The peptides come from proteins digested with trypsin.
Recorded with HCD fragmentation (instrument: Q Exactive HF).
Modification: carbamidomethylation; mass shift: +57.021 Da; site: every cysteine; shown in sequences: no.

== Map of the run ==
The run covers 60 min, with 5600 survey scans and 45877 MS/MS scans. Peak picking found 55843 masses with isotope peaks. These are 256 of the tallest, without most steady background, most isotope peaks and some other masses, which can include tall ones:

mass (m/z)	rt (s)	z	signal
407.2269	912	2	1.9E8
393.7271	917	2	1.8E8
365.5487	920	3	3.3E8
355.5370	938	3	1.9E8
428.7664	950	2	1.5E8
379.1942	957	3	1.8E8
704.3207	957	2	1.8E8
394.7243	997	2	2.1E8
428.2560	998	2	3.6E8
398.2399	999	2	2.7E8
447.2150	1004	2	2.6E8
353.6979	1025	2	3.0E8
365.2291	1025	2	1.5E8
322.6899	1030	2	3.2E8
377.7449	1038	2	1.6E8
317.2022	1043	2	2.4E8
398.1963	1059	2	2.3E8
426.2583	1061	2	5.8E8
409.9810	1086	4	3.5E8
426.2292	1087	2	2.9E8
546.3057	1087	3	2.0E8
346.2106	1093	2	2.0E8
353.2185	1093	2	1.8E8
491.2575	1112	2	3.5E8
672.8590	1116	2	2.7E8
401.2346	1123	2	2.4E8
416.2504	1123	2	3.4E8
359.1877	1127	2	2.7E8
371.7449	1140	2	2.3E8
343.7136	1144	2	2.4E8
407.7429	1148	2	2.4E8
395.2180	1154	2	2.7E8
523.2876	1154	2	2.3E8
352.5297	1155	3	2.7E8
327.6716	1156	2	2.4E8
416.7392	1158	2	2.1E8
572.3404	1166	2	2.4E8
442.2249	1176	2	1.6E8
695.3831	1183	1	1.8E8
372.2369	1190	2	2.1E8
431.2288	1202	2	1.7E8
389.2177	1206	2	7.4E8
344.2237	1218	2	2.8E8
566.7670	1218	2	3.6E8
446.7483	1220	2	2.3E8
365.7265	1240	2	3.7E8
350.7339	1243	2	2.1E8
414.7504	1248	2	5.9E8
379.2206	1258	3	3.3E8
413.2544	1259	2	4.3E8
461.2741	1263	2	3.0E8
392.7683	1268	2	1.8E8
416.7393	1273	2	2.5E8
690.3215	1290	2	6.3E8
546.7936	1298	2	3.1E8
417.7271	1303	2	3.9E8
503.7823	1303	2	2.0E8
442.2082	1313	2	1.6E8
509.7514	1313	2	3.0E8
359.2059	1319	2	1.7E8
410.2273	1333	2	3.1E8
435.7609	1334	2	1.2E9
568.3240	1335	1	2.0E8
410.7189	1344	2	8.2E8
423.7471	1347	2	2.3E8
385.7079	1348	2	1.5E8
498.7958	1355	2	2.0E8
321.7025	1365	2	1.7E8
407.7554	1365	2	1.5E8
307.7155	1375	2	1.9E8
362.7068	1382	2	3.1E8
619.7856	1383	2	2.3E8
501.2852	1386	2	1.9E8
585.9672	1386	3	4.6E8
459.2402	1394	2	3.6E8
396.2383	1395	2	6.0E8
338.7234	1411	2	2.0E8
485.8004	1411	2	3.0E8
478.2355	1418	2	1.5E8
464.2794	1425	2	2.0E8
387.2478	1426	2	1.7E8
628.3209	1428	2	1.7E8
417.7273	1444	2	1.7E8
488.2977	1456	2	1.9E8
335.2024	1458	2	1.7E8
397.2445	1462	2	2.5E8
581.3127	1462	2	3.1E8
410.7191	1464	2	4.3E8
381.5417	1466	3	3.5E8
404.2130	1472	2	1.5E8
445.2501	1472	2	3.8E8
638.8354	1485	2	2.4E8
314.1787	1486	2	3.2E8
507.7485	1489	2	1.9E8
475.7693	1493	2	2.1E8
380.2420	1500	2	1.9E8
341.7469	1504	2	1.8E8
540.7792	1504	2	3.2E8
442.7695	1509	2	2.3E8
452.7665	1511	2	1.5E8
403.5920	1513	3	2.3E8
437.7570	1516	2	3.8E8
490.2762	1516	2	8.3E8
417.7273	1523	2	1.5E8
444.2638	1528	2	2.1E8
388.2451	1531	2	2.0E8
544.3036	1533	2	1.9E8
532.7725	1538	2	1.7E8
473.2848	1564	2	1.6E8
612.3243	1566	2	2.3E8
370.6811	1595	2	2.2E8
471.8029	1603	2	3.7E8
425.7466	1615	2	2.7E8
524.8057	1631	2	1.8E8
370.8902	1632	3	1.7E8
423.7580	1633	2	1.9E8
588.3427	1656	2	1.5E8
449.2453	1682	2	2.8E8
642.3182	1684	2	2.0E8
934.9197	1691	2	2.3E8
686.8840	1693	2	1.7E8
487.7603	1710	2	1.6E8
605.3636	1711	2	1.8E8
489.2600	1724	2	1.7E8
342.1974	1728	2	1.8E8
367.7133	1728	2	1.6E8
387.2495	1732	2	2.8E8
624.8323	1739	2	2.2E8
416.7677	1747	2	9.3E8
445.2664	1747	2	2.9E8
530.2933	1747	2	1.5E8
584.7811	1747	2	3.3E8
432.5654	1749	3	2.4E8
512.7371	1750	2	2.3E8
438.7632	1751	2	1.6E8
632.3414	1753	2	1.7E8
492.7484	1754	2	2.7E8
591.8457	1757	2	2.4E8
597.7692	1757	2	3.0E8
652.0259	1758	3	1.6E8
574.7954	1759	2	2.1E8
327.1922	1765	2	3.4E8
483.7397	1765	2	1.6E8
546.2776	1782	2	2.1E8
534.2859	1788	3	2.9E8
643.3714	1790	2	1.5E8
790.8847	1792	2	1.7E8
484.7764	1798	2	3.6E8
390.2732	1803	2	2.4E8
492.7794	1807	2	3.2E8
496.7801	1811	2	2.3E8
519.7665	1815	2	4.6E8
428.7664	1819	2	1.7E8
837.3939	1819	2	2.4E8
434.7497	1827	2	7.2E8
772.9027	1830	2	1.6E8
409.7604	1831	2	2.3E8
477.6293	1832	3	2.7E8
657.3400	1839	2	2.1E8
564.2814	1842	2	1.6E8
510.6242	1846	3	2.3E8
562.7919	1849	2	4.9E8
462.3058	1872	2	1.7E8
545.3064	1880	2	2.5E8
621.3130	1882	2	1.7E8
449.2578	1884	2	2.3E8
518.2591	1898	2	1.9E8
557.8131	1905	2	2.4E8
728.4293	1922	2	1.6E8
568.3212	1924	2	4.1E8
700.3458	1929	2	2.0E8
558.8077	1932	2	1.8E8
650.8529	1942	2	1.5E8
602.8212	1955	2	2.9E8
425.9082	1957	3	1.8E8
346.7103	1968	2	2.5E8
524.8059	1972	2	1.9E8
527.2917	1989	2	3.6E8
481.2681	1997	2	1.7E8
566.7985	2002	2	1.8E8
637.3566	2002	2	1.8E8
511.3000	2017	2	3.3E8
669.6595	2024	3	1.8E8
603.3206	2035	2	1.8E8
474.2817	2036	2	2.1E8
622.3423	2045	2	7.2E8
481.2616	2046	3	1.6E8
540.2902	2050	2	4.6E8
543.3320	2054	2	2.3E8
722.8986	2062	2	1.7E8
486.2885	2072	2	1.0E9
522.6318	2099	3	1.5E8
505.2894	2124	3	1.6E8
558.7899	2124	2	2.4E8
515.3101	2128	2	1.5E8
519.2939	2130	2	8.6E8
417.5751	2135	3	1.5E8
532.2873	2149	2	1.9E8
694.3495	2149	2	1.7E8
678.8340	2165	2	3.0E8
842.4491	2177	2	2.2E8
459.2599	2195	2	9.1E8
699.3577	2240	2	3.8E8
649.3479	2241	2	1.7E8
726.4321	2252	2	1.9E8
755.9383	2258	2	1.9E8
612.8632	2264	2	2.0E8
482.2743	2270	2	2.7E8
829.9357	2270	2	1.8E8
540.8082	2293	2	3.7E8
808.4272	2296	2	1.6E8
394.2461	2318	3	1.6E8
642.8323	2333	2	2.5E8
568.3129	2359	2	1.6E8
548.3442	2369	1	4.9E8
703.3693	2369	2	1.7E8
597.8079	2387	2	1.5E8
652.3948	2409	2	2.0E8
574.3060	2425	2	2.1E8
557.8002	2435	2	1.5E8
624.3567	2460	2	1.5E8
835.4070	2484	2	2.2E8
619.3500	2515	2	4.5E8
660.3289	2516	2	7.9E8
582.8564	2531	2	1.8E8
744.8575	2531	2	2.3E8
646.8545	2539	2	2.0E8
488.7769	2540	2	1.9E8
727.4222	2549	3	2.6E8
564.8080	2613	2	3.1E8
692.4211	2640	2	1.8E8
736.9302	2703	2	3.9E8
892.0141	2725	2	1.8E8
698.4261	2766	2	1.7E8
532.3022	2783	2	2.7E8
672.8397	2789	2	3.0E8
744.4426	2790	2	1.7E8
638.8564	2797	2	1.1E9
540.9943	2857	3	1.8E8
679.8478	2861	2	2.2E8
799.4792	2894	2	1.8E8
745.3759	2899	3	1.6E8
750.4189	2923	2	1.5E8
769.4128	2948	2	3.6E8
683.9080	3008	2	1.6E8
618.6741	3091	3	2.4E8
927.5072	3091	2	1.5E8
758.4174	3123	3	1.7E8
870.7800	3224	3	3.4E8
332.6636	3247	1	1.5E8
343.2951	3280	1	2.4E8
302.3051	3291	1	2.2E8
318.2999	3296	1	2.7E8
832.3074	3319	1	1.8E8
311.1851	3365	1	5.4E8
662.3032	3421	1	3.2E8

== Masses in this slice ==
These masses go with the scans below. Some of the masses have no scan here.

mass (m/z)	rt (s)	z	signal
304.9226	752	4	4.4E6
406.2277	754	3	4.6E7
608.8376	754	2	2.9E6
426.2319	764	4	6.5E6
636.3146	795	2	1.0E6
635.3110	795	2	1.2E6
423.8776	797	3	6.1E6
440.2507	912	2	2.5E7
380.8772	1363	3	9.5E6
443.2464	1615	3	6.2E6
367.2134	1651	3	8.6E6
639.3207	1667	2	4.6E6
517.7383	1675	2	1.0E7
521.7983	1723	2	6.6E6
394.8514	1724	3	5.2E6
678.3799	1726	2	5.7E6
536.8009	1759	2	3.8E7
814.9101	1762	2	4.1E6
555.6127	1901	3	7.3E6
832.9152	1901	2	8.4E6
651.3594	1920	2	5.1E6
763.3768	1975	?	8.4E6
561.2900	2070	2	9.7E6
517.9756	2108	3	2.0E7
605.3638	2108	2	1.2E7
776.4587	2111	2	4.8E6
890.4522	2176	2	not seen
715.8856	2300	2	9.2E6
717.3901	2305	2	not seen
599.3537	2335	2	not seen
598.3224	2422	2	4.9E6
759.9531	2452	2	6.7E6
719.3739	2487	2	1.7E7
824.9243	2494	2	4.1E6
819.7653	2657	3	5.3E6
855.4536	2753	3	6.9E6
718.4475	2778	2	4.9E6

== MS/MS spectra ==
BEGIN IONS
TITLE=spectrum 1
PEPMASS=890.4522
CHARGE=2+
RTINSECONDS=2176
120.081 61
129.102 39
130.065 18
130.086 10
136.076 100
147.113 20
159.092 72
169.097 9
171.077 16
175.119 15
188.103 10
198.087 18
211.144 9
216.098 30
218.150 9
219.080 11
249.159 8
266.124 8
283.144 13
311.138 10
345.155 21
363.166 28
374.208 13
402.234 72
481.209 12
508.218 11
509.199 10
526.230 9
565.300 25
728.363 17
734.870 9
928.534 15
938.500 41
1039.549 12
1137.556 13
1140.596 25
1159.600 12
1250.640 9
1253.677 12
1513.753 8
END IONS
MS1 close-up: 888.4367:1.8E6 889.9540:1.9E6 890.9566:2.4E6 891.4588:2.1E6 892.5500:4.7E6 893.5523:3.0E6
ID: QSFYITTPIYYPSAK isolated at M+1 (99%)
Fragment ions:
147.113  y1
218.150  y2
402.234  y4
565.300  y5
728.363  y6
938.500  y8
1039.549  y9
1140.596  y10
1253.677  y11
216.098  b2
363.166  b3
526.230  b4
129.102  y1-H2O
130.086  y1-NH3
198.087  b2-H2O
345.155  b3-H2O
508.218  b4-H2O
509.199  b4-NH3
188.103  a2
211.144  internal PI
283.144  internal FY-CO
311.138  internal FY
374.208  internal PIY
120.081  imm. F
136.076  imm. Y

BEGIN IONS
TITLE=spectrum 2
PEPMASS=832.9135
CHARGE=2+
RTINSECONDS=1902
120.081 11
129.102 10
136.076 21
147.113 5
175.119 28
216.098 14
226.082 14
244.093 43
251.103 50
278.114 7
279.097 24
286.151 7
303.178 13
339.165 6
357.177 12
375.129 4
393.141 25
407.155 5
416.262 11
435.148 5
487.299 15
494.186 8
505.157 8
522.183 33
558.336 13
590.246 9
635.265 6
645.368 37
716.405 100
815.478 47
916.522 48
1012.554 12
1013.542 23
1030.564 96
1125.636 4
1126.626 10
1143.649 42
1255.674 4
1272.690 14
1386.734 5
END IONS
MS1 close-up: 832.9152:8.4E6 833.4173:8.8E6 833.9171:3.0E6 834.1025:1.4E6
ID: DYNELNTVASAAIQR (99%)
Fragment ions:
175.119  y1
303.178  y2
416.262  y3
487.299  y4
558.336  y5
645.368  y6
716.405  y7
815.478  y8
916.522  y9
1030.564  y10
1143.649  y11
1272.690  y12
1386.734  y13
279.097  b2
393.141  b3
522.183  b4
635.265  b5
286.151  y2-NH3
1012.554  y10-H2O
1013.542  y10-NH3
1125.636  y11-H2O
1126.626  y11-NH3
1255.674  y12-NH3
375.129  b3-H2O
505.157  b4-NH3
251.103  a2
494.186  a4
216.098  internal NT
226.082  internal NE-H2O
244.093  internal NE
278.114  internal YN
339.165  internal NEL-H2O
357.177  internal NEL
407.155  internal YNE
136.076  imm. Y

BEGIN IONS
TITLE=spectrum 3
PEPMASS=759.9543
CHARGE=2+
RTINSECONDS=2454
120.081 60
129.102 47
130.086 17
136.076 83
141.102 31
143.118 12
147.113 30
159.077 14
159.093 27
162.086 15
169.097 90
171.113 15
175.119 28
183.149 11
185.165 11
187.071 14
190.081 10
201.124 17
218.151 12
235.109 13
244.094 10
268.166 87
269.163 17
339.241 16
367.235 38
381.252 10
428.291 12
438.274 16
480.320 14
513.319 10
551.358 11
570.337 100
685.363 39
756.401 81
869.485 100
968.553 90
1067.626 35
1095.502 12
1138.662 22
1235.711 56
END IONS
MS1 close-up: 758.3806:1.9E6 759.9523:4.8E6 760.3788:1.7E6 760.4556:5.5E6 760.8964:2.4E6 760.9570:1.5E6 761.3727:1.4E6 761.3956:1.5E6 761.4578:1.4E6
ID: LGIPAVVLADGPAGLR (99%)
Fragment ions:
175.119  y1
513.319  y5
570.337  y6
685.363  y7
756.401  y8
869.485  y9
968.553  y10
1067.626  y11
1138.662  y12
1235.711  y13
171.113  b2
381.252  b4
551.358  b6
143.118  a2
141.102  internal PA-CO
159.077  internal AD-CO
169.097  internal PA
187.071  internal AD
244.094  internal ADG
268.166  internal GIP
367.235  internal PAVV
480.320  internal PAVVL

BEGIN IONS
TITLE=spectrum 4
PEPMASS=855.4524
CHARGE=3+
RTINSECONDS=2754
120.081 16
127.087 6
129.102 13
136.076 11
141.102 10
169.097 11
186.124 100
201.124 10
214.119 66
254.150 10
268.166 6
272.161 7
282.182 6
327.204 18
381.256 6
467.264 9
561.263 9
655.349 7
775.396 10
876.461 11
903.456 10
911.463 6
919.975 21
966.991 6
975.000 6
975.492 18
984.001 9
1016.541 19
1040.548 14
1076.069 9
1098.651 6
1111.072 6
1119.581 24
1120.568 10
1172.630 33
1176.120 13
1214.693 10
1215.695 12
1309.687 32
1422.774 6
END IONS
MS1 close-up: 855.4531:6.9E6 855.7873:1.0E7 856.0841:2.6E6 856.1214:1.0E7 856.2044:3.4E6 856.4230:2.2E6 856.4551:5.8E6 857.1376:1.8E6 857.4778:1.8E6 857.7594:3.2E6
ID: NVISALQSGGNTIHGVLQTLAERGE (99%)
Fragment ions:
561.263  y5
775.396  y7
903.456  y8
1016.541  y9
1172.630  y11
1309.687  y12
655.349  y12 2+
1422.774  y13
876.461  y17 2+
919.975  y18 2+
984.001  y19 2+
1040.548  y20 2+
1076.069  y21 2+
1119.581  y22 2+
1176.120  y23 2+
214.119  b2
327.204  b3
911.463  y18-NH3 2+
975.000  y19-H2O 2+
975.492  y19-NH3 2+
1111.072  y22-NH3 2+
467.264  b5-H2O
186.124  a2
201.124  internal IS
254.150  internal ISA-H2O
272.161  internal ISA

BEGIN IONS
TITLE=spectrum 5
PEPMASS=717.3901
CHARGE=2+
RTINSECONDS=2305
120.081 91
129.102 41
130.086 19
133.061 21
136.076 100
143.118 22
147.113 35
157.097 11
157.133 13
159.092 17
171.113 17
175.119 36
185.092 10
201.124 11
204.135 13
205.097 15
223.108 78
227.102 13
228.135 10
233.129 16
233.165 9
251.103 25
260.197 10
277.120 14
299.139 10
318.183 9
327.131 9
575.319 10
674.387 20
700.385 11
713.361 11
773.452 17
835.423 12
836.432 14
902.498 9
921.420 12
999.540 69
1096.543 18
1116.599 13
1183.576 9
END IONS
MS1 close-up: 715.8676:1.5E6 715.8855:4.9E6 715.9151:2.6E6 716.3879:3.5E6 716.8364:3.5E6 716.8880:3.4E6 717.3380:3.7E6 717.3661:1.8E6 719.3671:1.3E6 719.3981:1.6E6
ID: FGINPEVVESIAR isolated at M+3 (99%)
Fragment ions:
175.119  y1
575.319  y5
674.387  y6
773.452  y7
902.498  y8
999.540  y9
205.097  b2
318.183  b3
120.081  imm. F

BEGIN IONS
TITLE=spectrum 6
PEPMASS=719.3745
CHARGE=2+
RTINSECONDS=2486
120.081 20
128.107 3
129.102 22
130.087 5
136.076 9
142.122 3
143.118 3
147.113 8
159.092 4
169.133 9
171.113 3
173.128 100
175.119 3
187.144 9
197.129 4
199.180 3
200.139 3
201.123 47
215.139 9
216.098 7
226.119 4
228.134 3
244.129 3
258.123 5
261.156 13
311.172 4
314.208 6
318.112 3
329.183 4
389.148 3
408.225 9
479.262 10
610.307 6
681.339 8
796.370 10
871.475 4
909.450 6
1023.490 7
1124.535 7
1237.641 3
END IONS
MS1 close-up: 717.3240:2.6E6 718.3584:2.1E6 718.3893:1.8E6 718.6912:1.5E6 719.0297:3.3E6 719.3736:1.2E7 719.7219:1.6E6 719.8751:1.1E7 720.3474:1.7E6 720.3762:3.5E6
ID: SILTNLDAMAFNK (99%)
Fragment ions:
147.113  y1
261.156  y2
408.225  y3
479.262  y4
610.307  y5
681.339  y6
796.370  y7
909.450  y8
1023.490  y9
1124.535  y10
1237.641  y11
201.123  b2
314.208  b3
129.102  y1-H2O
130.087  y1-NH3
244.129  y2-NH3
173.128  a2
187.144  internal LT-CO
197.129  internal LT-H2O
200.139  internal NL-CO
215.139  internal LT
216.098  internal TN
228.134  internal NL
311.172  internal LTN-H2O
318.112  internal DAM
329.183  internal LTN
389.148  internal DAMA
120.081  imm. F

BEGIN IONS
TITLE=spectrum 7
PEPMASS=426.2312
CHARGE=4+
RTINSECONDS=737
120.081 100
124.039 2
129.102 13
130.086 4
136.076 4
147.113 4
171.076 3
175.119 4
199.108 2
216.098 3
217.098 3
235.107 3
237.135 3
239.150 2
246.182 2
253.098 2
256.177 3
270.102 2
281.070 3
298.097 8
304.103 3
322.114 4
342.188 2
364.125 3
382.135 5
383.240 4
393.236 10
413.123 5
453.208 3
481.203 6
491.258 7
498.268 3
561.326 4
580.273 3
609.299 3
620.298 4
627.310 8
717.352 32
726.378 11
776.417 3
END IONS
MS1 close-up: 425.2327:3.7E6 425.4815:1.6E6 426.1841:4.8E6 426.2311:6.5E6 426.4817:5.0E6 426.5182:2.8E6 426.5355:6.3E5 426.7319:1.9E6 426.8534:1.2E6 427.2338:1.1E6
ID: VRHPATNTVVEDHVK (99%)
Fragment ions:
147.113  y1
246.182  y2
383.240  y3
498.268  y4
627.310  y5
726.378  y6
256.177  b2
393.236  b3
561.326  b5
776.417  b7
129.102  y1-H2O
130.086  y1-NH3
609.299  y5-H2O
239.150  b2-NH3
120.081  b2-NH3 2+
237.135  b4-NH3 2+
216.098  internal TN
364.125  internal EDH-H2O
382.135  internal EDH
481.203  internal VEDH

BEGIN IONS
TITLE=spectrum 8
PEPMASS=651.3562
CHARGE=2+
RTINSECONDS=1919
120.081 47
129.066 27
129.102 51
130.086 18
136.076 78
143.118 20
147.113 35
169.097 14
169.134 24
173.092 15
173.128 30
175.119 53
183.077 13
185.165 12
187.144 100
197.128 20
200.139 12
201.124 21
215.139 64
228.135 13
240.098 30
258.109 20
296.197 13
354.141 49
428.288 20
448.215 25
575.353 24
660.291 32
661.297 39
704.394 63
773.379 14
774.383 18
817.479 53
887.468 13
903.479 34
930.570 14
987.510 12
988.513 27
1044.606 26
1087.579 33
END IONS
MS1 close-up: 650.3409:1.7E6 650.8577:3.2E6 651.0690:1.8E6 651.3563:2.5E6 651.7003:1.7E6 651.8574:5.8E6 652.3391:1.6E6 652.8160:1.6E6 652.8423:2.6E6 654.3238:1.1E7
ID: EQNLIETVSLR (99%)
Fragment ions:
175.119  y1
575.353  y5
704.394  y6
817.479  y7
930.570  y8
1044.606  y9
258.109  b2
240.098  b2-H2O
354.141  b3-H2O

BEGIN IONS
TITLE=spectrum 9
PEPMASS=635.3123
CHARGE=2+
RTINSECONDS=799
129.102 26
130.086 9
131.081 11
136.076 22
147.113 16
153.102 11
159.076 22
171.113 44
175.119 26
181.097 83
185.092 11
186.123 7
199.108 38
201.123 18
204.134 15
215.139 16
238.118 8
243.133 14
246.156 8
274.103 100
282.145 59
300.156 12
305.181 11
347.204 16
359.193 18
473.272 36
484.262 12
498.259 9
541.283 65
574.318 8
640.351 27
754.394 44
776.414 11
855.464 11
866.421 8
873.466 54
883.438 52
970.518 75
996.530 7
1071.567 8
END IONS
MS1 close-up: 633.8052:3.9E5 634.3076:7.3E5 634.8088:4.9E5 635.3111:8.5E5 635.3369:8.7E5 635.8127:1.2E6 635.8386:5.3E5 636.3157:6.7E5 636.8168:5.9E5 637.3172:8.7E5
ID: TGDIENVGHTAR (99%)
Fragment ions:
175.119  y1
246.156  y2
347.204  y3
484.262  y4
541.283  y5
640.351  y6
754.394  y7
883.438  y8
996.530  y9
159.076  b2
274.103  b3
131.081  a2

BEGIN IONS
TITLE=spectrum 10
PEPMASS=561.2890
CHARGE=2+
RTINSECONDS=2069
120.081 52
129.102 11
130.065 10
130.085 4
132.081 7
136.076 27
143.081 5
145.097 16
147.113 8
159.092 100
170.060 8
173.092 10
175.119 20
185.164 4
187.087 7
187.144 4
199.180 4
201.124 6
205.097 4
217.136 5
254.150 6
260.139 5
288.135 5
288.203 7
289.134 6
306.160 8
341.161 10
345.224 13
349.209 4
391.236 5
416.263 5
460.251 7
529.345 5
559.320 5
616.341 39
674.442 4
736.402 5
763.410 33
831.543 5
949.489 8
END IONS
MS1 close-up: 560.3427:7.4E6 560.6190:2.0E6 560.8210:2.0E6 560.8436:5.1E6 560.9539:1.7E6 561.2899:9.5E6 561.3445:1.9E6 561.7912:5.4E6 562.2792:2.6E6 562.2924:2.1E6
ID: ATWFGVDVAR (99%)
Fragment ions:
175.119  y1
345.224  y3
460.251  y4
559.320  y5
616.341  y6
763.410  y7
949.489  y8
173.092  b2
341.161  b3-H2O
145.097  a2
205.097  internal FG
260.139  internal TW-CO
288.135  internal TW
120.081  imm. F
159.092  imm. W

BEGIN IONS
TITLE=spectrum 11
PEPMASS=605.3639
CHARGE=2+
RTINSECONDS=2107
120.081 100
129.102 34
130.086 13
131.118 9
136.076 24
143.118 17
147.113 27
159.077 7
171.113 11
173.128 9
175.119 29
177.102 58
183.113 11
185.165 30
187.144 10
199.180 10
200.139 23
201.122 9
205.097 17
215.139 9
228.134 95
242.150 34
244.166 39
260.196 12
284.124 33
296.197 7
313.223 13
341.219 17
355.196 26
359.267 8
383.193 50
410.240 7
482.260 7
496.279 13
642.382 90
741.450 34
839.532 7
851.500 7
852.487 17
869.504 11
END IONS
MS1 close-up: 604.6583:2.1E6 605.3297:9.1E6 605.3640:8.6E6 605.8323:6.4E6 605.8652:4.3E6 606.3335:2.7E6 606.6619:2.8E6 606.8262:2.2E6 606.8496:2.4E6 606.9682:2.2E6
ID: GGLLQVPADVIK (99%)
Fragment ions:
147.113  y1
260.196  y2
359.267  y3
642.382  y6
741.450  y7
869.504  y8
228.134  b3
341.219  b4
129.102  y1-H2O
130.086  y1-NH3
851.500  y8-H2O
852.487  y8-NH3
200.139  a3
313.223  a4
284.124  internal PAD
383.193  internal VPAD
496.279  internal PADVI

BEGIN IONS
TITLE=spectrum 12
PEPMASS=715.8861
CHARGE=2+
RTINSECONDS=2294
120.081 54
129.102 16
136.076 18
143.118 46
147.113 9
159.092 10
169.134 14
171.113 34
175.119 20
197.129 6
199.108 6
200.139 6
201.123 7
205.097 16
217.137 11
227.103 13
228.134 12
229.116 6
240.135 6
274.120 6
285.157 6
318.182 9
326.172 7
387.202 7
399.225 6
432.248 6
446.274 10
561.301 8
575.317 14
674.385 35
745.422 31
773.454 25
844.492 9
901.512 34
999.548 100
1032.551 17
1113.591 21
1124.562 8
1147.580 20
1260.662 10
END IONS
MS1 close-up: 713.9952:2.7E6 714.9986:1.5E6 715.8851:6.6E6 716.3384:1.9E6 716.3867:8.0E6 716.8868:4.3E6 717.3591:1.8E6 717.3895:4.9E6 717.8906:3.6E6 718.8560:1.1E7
ID: FGINPEVVESIAR (99%)
Fragment ions:
175.119  y1
446.274  y4
575.317  y5
674.385  y6
773.454  y7
999.548  y9
1113.591  y10
205.097  b2
318.182  b3
143.118  internal GI-CO
171.113  internal GI
199.108  internal PE-CO
200.139  internal IN-CO
201.123  internal SI
227.103  internal PE
228.134  internal IN
285.157  internal GIN
326.172  internal PEV
120.081  imm. F

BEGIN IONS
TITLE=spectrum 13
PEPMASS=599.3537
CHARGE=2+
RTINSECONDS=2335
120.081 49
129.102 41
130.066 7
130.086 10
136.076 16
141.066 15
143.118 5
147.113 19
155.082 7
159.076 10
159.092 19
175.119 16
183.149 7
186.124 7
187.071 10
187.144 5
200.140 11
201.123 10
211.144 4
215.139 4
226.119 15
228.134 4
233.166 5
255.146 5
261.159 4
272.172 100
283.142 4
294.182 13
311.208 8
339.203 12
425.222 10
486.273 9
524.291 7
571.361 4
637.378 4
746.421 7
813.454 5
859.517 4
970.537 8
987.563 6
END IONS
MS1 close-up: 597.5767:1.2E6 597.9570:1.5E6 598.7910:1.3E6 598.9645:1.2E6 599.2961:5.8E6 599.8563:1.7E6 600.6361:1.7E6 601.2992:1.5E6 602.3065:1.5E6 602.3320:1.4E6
ID: LPGALFIVDPR (99%)
Fragment ions:
175.119  y1
272.172  y2
486.273  y4
746.421  y6
987.563  y9
211.144  b2
339.203  b4
255.146  y2-NH3
970.537  y9-NH3
183.149  a2
311.208  a4
155.082  internal PG
226.119  internal PGA
233.166  internal LF-CO
261.159  internal LF
120.081  imm. F

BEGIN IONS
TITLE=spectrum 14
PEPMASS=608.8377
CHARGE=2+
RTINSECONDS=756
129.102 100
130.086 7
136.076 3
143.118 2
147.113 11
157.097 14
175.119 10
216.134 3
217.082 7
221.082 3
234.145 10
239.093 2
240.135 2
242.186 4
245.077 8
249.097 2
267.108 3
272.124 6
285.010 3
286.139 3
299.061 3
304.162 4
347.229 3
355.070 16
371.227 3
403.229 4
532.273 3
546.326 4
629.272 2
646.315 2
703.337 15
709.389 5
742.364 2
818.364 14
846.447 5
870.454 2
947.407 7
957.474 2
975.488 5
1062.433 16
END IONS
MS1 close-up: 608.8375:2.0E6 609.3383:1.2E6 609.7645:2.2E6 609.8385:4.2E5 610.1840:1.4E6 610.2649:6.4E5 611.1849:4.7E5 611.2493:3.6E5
ID: LKEHYAQLSK (99%)
Fragment ions:
147.113  y1
234.145  y2
347.229  y3
546.326  y5
709.389  y6
846.447  y7
975.488  y8
242.186  b2
371.227  b3
870.454  b7
129.102  y1-H2O
130.086  y1-NH3
216.134  y2-H2O
957.474  y8-H2O
136.076  imm. Y

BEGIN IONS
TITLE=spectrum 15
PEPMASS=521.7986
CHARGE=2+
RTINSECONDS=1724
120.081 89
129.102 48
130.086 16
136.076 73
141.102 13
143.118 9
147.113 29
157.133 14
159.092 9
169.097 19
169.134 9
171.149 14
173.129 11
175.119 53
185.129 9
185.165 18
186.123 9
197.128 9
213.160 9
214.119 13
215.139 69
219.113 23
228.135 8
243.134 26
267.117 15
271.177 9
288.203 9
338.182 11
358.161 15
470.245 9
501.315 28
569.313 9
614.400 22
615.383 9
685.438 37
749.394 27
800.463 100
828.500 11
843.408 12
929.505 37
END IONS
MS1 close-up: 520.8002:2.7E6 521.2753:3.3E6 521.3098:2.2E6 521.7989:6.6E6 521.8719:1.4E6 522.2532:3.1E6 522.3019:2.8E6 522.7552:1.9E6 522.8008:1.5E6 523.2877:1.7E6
ID: LEDAINVLR (99%)
Fragment ions:
175.119  y1
288.203  y2
501.315  y4
614.400  y5
685.438  y6
800.463  y7
929.505  y8
243.134  b2
358.161  b3
271.177  y2-NH3
215.139  a2
157.133  internal AI-CO
185.129  internal AI
185.165  internal VL-CO
186.123  internal NV-CO
213.160  internal VL
214.119  internal NV
228.135  internal IN

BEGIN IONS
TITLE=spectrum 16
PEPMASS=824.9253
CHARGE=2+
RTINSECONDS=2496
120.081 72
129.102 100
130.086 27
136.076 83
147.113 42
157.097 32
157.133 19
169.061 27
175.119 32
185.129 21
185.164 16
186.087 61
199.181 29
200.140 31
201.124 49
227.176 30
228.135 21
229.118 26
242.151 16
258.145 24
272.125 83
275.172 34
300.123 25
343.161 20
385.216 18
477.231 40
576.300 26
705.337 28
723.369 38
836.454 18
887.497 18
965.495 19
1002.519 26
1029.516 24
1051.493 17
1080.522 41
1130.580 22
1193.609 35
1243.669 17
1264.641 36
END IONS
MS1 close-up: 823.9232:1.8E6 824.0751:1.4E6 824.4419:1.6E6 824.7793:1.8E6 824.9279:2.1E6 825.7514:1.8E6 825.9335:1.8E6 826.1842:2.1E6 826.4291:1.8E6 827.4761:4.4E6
ID: GVDIALDEIFVSDGAK (99%)
Fragment ions:
147.113  y1
275.172  y3
477.231  y5
576.300  y6
723.369  y7
836.454  y8
965.495  y9
1080.522  y10
1193.609  y11
1264.641  y12
157.097  b2
272.125  b3
130.086  y1-NH3
200.140  y2-H2O
201.124  y2-NH3
258.145  y3-NH3
129.102  a2
157.133  internal IA-CO
185.129  internal IA
229.118  internal DI
120.081  imm. F
Probable second peptide in the scan: SVYAHFPINVVIQDNGSLVEIR, charge 3, m/z 824.11; its peaks: y1 175.119, b6 705.337, y8 887.497, y9 1002.519, b9 1029.516, y10 1130.580, y11 1243.669

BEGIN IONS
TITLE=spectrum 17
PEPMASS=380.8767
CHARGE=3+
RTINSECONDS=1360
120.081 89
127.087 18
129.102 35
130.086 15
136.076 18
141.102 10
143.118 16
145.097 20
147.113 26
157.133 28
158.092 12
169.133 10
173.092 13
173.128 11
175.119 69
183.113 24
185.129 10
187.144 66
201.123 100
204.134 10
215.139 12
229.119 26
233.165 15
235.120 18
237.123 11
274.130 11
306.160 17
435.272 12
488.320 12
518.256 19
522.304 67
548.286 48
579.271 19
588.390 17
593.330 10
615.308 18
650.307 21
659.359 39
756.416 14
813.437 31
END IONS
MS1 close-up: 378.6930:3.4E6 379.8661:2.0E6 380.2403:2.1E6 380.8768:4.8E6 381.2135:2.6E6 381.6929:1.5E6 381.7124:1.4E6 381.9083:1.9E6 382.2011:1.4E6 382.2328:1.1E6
ID: VEVGPHSFIR (99%)
Fragment ions:
175.119  y1
435.272  y3
522.304  y4
659.359  y5
756.416  y6
813.437  y7
229.119  b2
158.092  y1-NH3
201.123  a2
235.120  internal PH
120.081  imm. F

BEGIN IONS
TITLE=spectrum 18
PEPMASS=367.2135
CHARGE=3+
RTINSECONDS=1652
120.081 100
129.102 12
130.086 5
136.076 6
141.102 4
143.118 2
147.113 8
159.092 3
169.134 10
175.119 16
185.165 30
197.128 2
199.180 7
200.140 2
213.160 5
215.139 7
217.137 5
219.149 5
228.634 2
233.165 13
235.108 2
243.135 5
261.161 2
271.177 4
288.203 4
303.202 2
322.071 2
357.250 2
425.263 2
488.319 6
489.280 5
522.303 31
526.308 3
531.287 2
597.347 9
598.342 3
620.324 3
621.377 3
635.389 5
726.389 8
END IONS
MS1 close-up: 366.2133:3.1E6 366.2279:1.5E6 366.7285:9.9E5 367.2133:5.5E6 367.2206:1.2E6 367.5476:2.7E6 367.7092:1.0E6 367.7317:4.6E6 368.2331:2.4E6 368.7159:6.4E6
ID: FLLEATHLR (99%)
Fragment ions:
175.119  y1
288.203  y2
425.263  y3
526.308  y4
597.347  y5
726.389  y6
261.161  b2
271.177  y2-NH3
233.165  a2
215.139  internal LE-CO
243.135  internal LE
120.081  imm. F

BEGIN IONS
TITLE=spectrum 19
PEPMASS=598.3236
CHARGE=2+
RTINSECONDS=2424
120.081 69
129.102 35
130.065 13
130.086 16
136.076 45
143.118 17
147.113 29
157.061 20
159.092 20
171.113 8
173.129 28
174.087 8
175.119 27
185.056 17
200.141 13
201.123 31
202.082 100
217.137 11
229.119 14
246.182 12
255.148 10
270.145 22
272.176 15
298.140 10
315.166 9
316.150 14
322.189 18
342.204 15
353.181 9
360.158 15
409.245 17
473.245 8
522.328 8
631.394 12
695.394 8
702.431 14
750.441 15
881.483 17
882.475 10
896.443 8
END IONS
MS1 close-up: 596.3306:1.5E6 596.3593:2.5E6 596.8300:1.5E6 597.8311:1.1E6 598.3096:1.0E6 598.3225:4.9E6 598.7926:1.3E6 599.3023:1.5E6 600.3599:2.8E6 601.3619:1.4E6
ID: SNIMDILYVK (99%)
Fragment ions:
147.113  y1
246.182  y2
409.245  y3
522.328  y4
750.441  y6
881.483  y7
202.082  b2
315.166  b3
129.102  y1-H2O
130.086  y1-NH3
185.056  b2-NH3
298.140  b3-NH3
174.087  a2
342.204  internal DIL
360.158  internal IMD
473.245  internal IMDI
136.076  imm. Y

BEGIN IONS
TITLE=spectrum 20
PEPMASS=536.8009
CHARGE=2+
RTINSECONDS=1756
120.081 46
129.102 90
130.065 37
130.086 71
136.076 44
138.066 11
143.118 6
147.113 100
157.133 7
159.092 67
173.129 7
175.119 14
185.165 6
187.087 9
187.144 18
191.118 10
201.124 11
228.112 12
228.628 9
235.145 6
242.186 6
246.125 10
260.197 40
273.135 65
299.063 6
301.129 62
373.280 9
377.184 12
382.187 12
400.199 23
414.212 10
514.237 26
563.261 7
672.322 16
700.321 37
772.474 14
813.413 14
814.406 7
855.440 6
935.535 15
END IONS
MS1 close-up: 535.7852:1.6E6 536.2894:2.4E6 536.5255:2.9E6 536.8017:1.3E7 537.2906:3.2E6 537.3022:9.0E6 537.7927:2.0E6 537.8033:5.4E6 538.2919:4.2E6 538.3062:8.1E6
ID: HYVNWLLK (99%)
Fragment ions:
147.113  y1
260.197  y2
373.280  y3
772.474  y6
935.535  y7
301.129  b2
400.199  b3
514.237  b4
700.321  b5
129.102  y1-H2O
130.086  y1-NH3
242.186  y2-H2O
382.187  b3-H2O
273.135  a2
672.322  a5
377.184  internal YVN
414.212  internal NWL
563.261  internal YVNW
136.076  imm. Y
159.092  imm. W

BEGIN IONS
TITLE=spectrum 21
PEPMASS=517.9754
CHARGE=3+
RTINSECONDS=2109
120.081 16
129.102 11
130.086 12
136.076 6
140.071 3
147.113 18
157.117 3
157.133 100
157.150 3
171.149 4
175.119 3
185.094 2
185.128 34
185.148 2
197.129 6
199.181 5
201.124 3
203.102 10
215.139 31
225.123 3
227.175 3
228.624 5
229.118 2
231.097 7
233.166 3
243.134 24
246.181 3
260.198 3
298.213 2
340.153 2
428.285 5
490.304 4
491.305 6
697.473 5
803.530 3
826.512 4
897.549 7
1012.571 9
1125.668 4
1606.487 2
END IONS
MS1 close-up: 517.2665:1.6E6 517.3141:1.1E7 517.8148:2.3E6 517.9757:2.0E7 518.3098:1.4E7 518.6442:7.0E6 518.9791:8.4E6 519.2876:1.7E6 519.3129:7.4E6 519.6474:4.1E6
ID: ALLELDAELRPALK (99%)
Fragment ions:
147.113  y1
260.198  y2
428.285  y4
697.473  y6
826.512  y7
897.549  y8
1012.571  y9
1125.668  y10
185.128  b2
298.213  b3
129.102  y1-H2O
130.086  y1-NH3
157.133  a2
199.181  internal LL-CO
201.124  internal LD-CO
215.139  internal LE-CO
225.123  internal LE-H2O
227.175  internal LL
229.118  internal LD
243.134  internal LE

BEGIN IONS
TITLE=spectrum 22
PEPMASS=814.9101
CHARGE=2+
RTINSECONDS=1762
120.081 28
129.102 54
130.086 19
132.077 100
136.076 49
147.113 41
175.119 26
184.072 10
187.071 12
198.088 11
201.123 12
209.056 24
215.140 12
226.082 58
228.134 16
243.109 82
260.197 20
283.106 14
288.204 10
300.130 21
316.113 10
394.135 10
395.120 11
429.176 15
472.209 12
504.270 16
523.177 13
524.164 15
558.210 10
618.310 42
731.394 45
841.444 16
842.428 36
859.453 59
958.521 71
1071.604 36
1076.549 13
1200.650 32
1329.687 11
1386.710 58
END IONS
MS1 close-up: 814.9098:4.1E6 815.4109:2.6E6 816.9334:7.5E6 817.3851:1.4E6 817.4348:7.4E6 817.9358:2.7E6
ID: NQGEELVQLNDEIK (99%)
Fragment ions:
147.113  y1
260.197  y2
504.270  y4
618.310  y5
731.394  y6
859.453  y7
958.521  y8
1071.604  y9
1200.650  y10
1329.687  y11
1386.710  y12
243.109  b2
300.130  b3
429.176  b4
558.210  b5
129.102  y1-H2O
130.086  y1-NH3
841.444  y7-H2O
842.428  y7-NH3
226.082  b2-NH3
283.106  b3-NH3
187.071  internal GE
228.134  internal VQ
316.113  internal GEE

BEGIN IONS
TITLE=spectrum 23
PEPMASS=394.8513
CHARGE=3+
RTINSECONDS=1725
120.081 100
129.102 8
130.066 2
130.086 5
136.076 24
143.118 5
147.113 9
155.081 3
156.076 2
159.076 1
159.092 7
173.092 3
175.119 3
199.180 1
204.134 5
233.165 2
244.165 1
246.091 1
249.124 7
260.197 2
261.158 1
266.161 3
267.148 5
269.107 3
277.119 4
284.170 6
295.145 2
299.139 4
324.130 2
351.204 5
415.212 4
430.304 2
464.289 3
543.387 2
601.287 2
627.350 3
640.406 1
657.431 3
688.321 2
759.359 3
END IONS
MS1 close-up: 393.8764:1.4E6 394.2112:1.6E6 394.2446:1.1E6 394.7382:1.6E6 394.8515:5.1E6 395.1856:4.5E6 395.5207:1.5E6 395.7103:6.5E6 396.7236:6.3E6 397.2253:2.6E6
ID: FFEASWMHK (99%)
Fragment ions:
147.113  y1
284.170  y2
415.212  y3
601.287  y4
688.321  y5
759.359  y6
295.145  b2
129.102  y1-H2O
130.086  y1-NH3
266.161  y2-H2O
267.148  a2
159.076  internal AS
249.124  internal FE-CO
269.107  internal MH
277.119  internal FE
120.081  imm. F
159.092  imm. W

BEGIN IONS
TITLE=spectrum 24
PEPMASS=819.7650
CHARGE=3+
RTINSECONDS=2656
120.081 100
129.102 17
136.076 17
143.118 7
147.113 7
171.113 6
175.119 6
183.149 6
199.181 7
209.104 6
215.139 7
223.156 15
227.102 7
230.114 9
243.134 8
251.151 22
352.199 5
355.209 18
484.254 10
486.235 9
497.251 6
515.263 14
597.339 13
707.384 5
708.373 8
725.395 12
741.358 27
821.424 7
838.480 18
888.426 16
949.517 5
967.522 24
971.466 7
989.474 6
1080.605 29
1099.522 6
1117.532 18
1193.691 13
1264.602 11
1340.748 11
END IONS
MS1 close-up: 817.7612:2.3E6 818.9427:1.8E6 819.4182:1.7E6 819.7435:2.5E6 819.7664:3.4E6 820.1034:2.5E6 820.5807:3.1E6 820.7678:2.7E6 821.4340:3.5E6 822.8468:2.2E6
ID: HLTYPEFTQFLLEIQLEHAK (99%)
Fragment ions:
147.113  y1
355.209  y3
484.254  y4
597.339  y5
725.395  y6
838.480  y7
967.522  y8
1080.605  y9
1193.691  y10
1340.748  y11
251.151  b2
352.199  b3
515.263  b4
741.358  b6
888.426  b7
989.474  b8
1117.532  b9
1264.602  b10
129.102  y1-H2O
707.384  y6-H2O
708.373  y6-NH3
949.517  y8-H2O
497.251  b4-H2O
971.466  b8-H2O
486.235  b8-H2O 2+
1099.522  b9-H2O
223.156  a2
209.104  internal HA
215.139  internal LT
227.102  internal PE
230.114  internal TQ
243.134  internal LE
120.081  imm. F
136.076  imm. Y

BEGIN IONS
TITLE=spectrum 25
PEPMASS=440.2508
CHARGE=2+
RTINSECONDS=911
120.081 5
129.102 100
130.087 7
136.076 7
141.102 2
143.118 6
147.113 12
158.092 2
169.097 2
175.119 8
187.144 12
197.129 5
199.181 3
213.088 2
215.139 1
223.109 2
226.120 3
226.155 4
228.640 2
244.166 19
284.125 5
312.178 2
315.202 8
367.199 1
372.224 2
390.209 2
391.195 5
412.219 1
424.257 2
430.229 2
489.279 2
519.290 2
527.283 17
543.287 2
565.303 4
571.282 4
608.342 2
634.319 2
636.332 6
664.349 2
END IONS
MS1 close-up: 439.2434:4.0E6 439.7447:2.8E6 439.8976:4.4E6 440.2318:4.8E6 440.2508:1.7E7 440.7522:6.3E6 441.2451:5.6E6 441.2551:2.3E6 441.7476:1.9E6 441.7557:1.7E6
ID: (-17.03)-QLKPDAPK (99%)
Fragment ions:
147.113  y1
244.166  y2
315.202  y3
430.229  y4
527.283  y5
565.303  b5
636.332  b6
367.199  b7 2+
129.102  y1-H2O
130.087  y1-NH3
226.155  y2-H2O
412.219  y4-H2O
197.129  a2
608.342  a6
284.125  internal PDA

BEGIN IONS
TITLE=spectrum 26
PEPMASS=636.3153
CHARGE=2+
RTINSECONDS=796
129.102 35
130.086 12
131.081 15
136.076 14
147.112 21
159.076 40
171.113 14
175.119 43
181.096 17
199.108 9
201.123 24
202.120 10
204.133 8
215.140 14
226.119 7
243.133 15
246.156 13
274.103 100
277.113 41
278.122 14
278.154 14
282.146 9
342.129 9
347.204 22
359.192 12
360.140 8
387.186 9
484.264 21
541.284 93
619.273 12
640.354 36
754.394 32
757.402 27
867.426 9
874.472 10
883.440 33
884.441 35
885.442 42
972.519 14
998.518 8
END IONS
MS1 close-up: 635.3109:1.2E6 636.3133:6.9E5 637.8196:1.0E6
ID: TGDIENVGHTAR isolated at M+2 (99%)
Fragment ions:
175.119  y1
246.156  y2
347.204  y3
484.264  y4
541.284  y5
640.354  y6
754.394  y7
883.440  y8
159.076  b2
274.103  b3
387.186  b4
131.081  a2
359.192  a4
215.140  internal IE-CO
243.133  internal IE
884.441  y8 isotope
885.442  y8 2nd isotope

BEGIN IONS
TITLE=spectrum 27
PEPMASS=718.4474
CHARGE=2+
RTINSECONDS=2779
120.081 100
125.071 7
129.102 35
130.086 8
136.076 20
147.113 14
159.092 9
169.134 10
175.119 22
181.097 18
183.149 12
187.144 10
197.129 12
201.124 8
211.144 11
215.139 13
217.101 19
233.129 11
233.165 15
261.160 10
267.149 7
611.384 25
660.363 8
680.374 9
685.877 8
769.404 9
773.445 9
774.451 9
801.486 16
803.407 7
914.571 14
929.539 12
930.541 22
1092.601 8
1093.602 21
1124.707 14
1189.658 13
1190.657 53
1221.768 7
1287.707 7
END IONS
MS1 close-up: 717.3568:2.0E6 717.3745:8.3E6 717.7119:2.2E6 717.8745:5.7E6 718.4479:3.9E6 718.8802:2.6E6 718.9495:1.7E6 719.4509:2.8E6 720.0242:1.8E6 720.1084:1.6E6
ID: ITPPLLGLLASGGVK (90%)
Fragment ions:
147.113  y1
801.486  y9
914.571  y10
1124.707  y12
1221.768  y13
611.384  y13 2+
215.139  b2
129.102  y1-H2O
130.086  y1-NH3
197.129  b2-H2O
187.144  a2
Probable second peptide in the scan: M(+15.99)PPYGVLWLWR, charge 2, m/z 717.38; its peaks: y1 175.119, y4 660.363, y5 773.445, y7 929.539, y8 1092.601, y9 1189.658

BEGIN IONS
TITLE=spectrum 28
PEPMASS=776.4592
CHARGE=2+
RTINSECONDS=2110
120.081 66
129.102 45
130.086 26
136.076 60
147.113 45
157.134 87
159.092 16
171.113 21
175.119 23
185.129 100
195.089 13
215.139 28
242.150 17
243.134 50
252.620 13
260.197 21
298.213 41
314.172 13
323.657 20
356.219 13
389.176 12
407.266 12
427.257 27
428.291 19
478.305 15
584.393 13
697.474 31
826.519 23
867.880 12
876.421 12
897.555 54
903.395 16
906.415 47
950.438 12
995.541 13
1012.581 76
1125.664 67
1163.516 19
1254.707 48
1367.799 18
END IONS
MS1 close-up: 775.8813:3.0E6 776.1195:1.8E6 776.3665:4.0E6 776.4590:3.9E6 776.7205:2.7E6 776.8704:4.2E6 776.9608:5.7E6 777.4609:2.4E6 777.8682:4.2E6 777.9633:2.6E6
Same neutral mass as scan 21, in a different charge state and at about the same time. Shared peaks include that scan's y1, y2, y4, y6, y7, y8, y9 and y10.
ID: ALLELDAELRPALK (99%)
Fragment ions:
147.113  y1
260.197  y2
428.291  y4
584.393  y5
697.474  y6
826.519  y7
897.555  y8
1012.581  y9
1125.664  y10
1254.707  y11
1367.799  y12
185.129  b2
298.213  b3
427.257  b4
129.102  y1-H2O
130.086  y1-NH3
157.134  a2
215.139  internal LE-CO
243.134  internal LE
314.172  internal AEL
356.219  internal LLE

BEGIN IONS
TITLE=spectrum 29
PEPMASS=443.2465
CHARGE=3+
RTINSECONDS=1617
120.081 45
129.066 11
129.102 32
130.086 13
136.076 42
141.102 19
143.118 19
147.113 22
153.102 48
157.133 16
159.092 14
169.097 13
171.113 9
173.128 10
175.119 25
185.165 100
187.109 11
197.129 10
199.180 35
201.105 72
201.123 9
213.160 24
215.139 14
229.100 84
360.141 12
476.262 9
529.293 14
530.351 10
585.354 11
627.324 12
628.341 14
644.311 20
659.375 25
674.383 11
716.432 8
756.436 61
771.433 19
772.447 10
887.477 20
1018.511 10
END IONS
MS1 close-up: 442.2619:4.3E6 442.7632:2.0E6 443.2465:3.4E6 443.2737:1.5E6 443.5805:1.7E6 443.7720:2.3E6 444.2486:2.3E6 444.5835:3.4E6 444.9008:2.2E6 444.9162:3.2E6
ID: VLPMMPENLRK (99%)
Fragment ions:
147.113  y1
756.436  y6
887.477  y7
1018.511  y8
213.160  b2
129.102  y1-H2O
130.086  y1-NH3
185.165  a2
360.141  internal PMM

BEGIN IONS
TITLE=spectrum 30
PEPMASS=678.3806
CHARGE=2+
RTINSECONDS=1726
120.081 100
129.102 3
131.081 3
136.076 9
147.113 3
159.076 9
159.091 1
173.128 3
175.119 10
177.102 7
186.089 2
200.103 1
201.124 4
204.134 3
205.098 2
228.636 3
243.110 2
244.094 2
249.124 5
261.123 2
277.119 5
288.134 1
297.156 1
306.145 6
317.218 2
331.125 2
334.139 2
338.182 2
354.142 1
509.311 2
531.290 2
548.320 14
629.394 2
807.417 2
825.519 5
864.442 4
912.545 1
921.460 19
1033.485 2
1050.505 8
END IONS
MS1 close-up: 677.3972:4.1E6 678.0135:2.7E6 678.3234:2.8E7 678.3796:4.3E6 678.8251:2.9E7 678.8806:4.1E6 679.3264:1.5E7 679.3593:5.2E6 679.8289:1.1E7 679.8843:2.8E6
ID: ISNESPVGAAILGK (90%)
Fragment ions:
147.113  y1
204.134  y2
317.218  y3
629.394  y7
825.519  y9
912.545  y10
201.124  b2
129.102  y1-H2O
297.156  b3-H2O
173.128  a2
Probable second peptide in the scan: TGFEGGQMPLYR, charge 2, m/z 678.32; its peaks: b2 159.076, y1 175.119, b3 306.145, y2 338.182, y4 548.320, y6 807.417, y7 864.442, y8 921.460, y9 1050.505

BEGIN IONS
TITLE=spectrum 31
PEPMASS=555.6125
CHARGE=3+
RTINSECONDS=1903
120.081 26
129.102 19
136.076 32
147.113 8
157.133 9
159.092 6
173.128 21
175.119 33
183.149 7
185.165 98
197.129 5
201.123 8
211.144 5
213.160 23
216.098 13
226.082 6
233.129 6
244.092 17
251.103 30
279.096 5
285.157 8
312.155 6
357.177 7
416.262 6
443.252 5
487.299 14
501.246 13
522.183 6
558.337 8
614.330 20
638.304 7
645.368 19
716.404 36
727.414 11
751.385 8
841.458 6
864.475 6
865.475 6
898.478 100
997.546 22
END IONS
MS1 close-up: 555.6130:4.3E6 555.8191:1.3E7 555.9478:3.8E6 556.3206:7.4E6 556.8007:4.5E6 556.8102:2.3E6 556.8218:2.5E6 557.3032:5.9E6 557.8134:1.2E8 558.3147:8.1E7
The same neutral mass as scan 2, at another charge and at about the same time. Recurring here: scan 2's b2, b4, y1, y3, y4, y5, y6 and y7.
ID: DYNELNTVASAAIQR (99%)
Fragment ions:
175.119  y1
416.262  y3
487.299  y4
558.337  y5
645.368  y6
716.404  y7
279.096  b2
522.183  b4
251.103  a2
357.177  internal NEL
136.076  imm. Y
Probable second peptide in the scan: IVGNLLYYR, charge 2, m/z 555.82; its peaks: b2 213.160, y3 501.246, y4 614.330, y5 727.414, y6 841.458, y7 898.478, y8 997.546

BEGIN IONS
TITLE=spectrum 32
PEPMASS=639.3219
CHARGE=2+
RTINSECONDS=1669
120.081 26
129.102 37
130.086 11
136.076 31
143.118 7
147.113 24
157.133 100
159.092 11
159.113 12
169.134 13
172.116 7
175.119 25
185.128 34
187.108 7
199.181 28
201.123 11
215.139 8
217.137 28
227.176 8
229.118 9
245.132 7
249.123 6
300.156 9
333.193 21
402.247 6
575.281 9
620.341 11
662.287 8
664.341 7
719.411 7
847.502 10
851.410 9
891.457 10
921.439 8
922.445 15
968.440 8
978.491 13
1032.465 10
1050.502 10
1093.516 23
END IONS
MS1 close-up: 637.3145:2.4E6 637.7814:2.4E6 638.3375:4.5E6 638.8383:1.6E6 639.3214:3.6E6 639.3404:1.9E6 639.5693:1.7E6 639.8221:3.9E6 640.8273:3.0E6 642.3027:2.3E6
ID: ALDSGDVSTVWK (99%)
Fragment ions:
147.113  y1
333.193  y2
620.341  y5
719.411  y6
891.457  y8
978.491  y9
1093.516  y10
185.128  b2
300.156  b3
129.102  y1-H2O
130.086  y1-NH3
157.133  a2
159.113  internal VS-CO
187.108  internal VS
201.123  internal TV
229.118  internal LD
159.092  imm. W

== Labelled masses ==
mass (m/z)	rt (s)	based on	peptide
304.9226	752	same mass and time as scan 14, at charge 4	LKEHYAQLSK
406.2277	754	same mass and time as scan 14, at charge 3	LKEHYAQLSK
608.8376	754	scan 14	LKEHYAQLSK
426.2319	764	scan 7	VRHPATNTVVEDHVK
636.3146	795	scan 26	TGDIENVGHTAR isolated at M+2
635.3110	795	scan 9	TGDIENVGHTAR
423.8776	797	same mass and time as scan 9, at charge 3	TGDIENVGHTAR
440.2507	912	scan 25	(-17.03)-QLKPDAPK
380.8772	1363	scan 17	VEVGPHSFIR
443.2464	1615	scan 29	VLPMMPENLRK
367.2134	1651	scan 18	FLLEATHLR
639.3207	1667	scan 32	ALDSGDVSTVWK
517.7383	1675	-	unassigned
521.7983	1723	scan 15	LEDAINVLR
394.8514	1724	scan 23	FFEASWMHK
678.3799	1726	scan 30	ISNESPVGAAILGK
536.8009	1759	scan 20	HYVNWLLK
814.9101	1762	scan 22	NQGEELVQLNDEIK
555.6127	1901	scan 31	DYNELNTVASAAIQR
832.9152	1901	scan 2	DYNELNTVASAAIQR
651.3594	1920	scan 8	EQNLIETVSLR
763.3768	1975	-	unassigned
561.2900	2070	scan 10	ATWFGVDVAR
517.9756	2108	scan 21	ALLELDAELRPALK
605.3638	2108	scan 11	GGLLQVPADVIK
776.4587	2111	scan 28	ALLELDAELRPALK
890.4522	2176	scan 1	QSFYITTPIYYPSAK isolated at M+1
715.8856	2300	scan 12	FGINPEVVESIAR
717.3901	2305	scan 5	FGINPEVVESIAR isolated at M+3
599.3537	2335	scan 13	LPGALFIVDPR
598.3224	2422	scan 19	SNIMDILYVK
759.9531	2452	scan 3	LGIPAVVLADGPAGLR
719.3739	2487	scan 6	SILTNLDAMAFNK
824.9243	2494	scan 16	GVDIALDEIFVSDGAK
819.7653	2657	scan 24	HLTYPEFTQFLLEIQLEHAK
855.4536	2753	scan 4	NVISALQSGGNTIHGVLQTLAERGE
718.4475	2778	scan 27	ITPPLLGLLASGGVK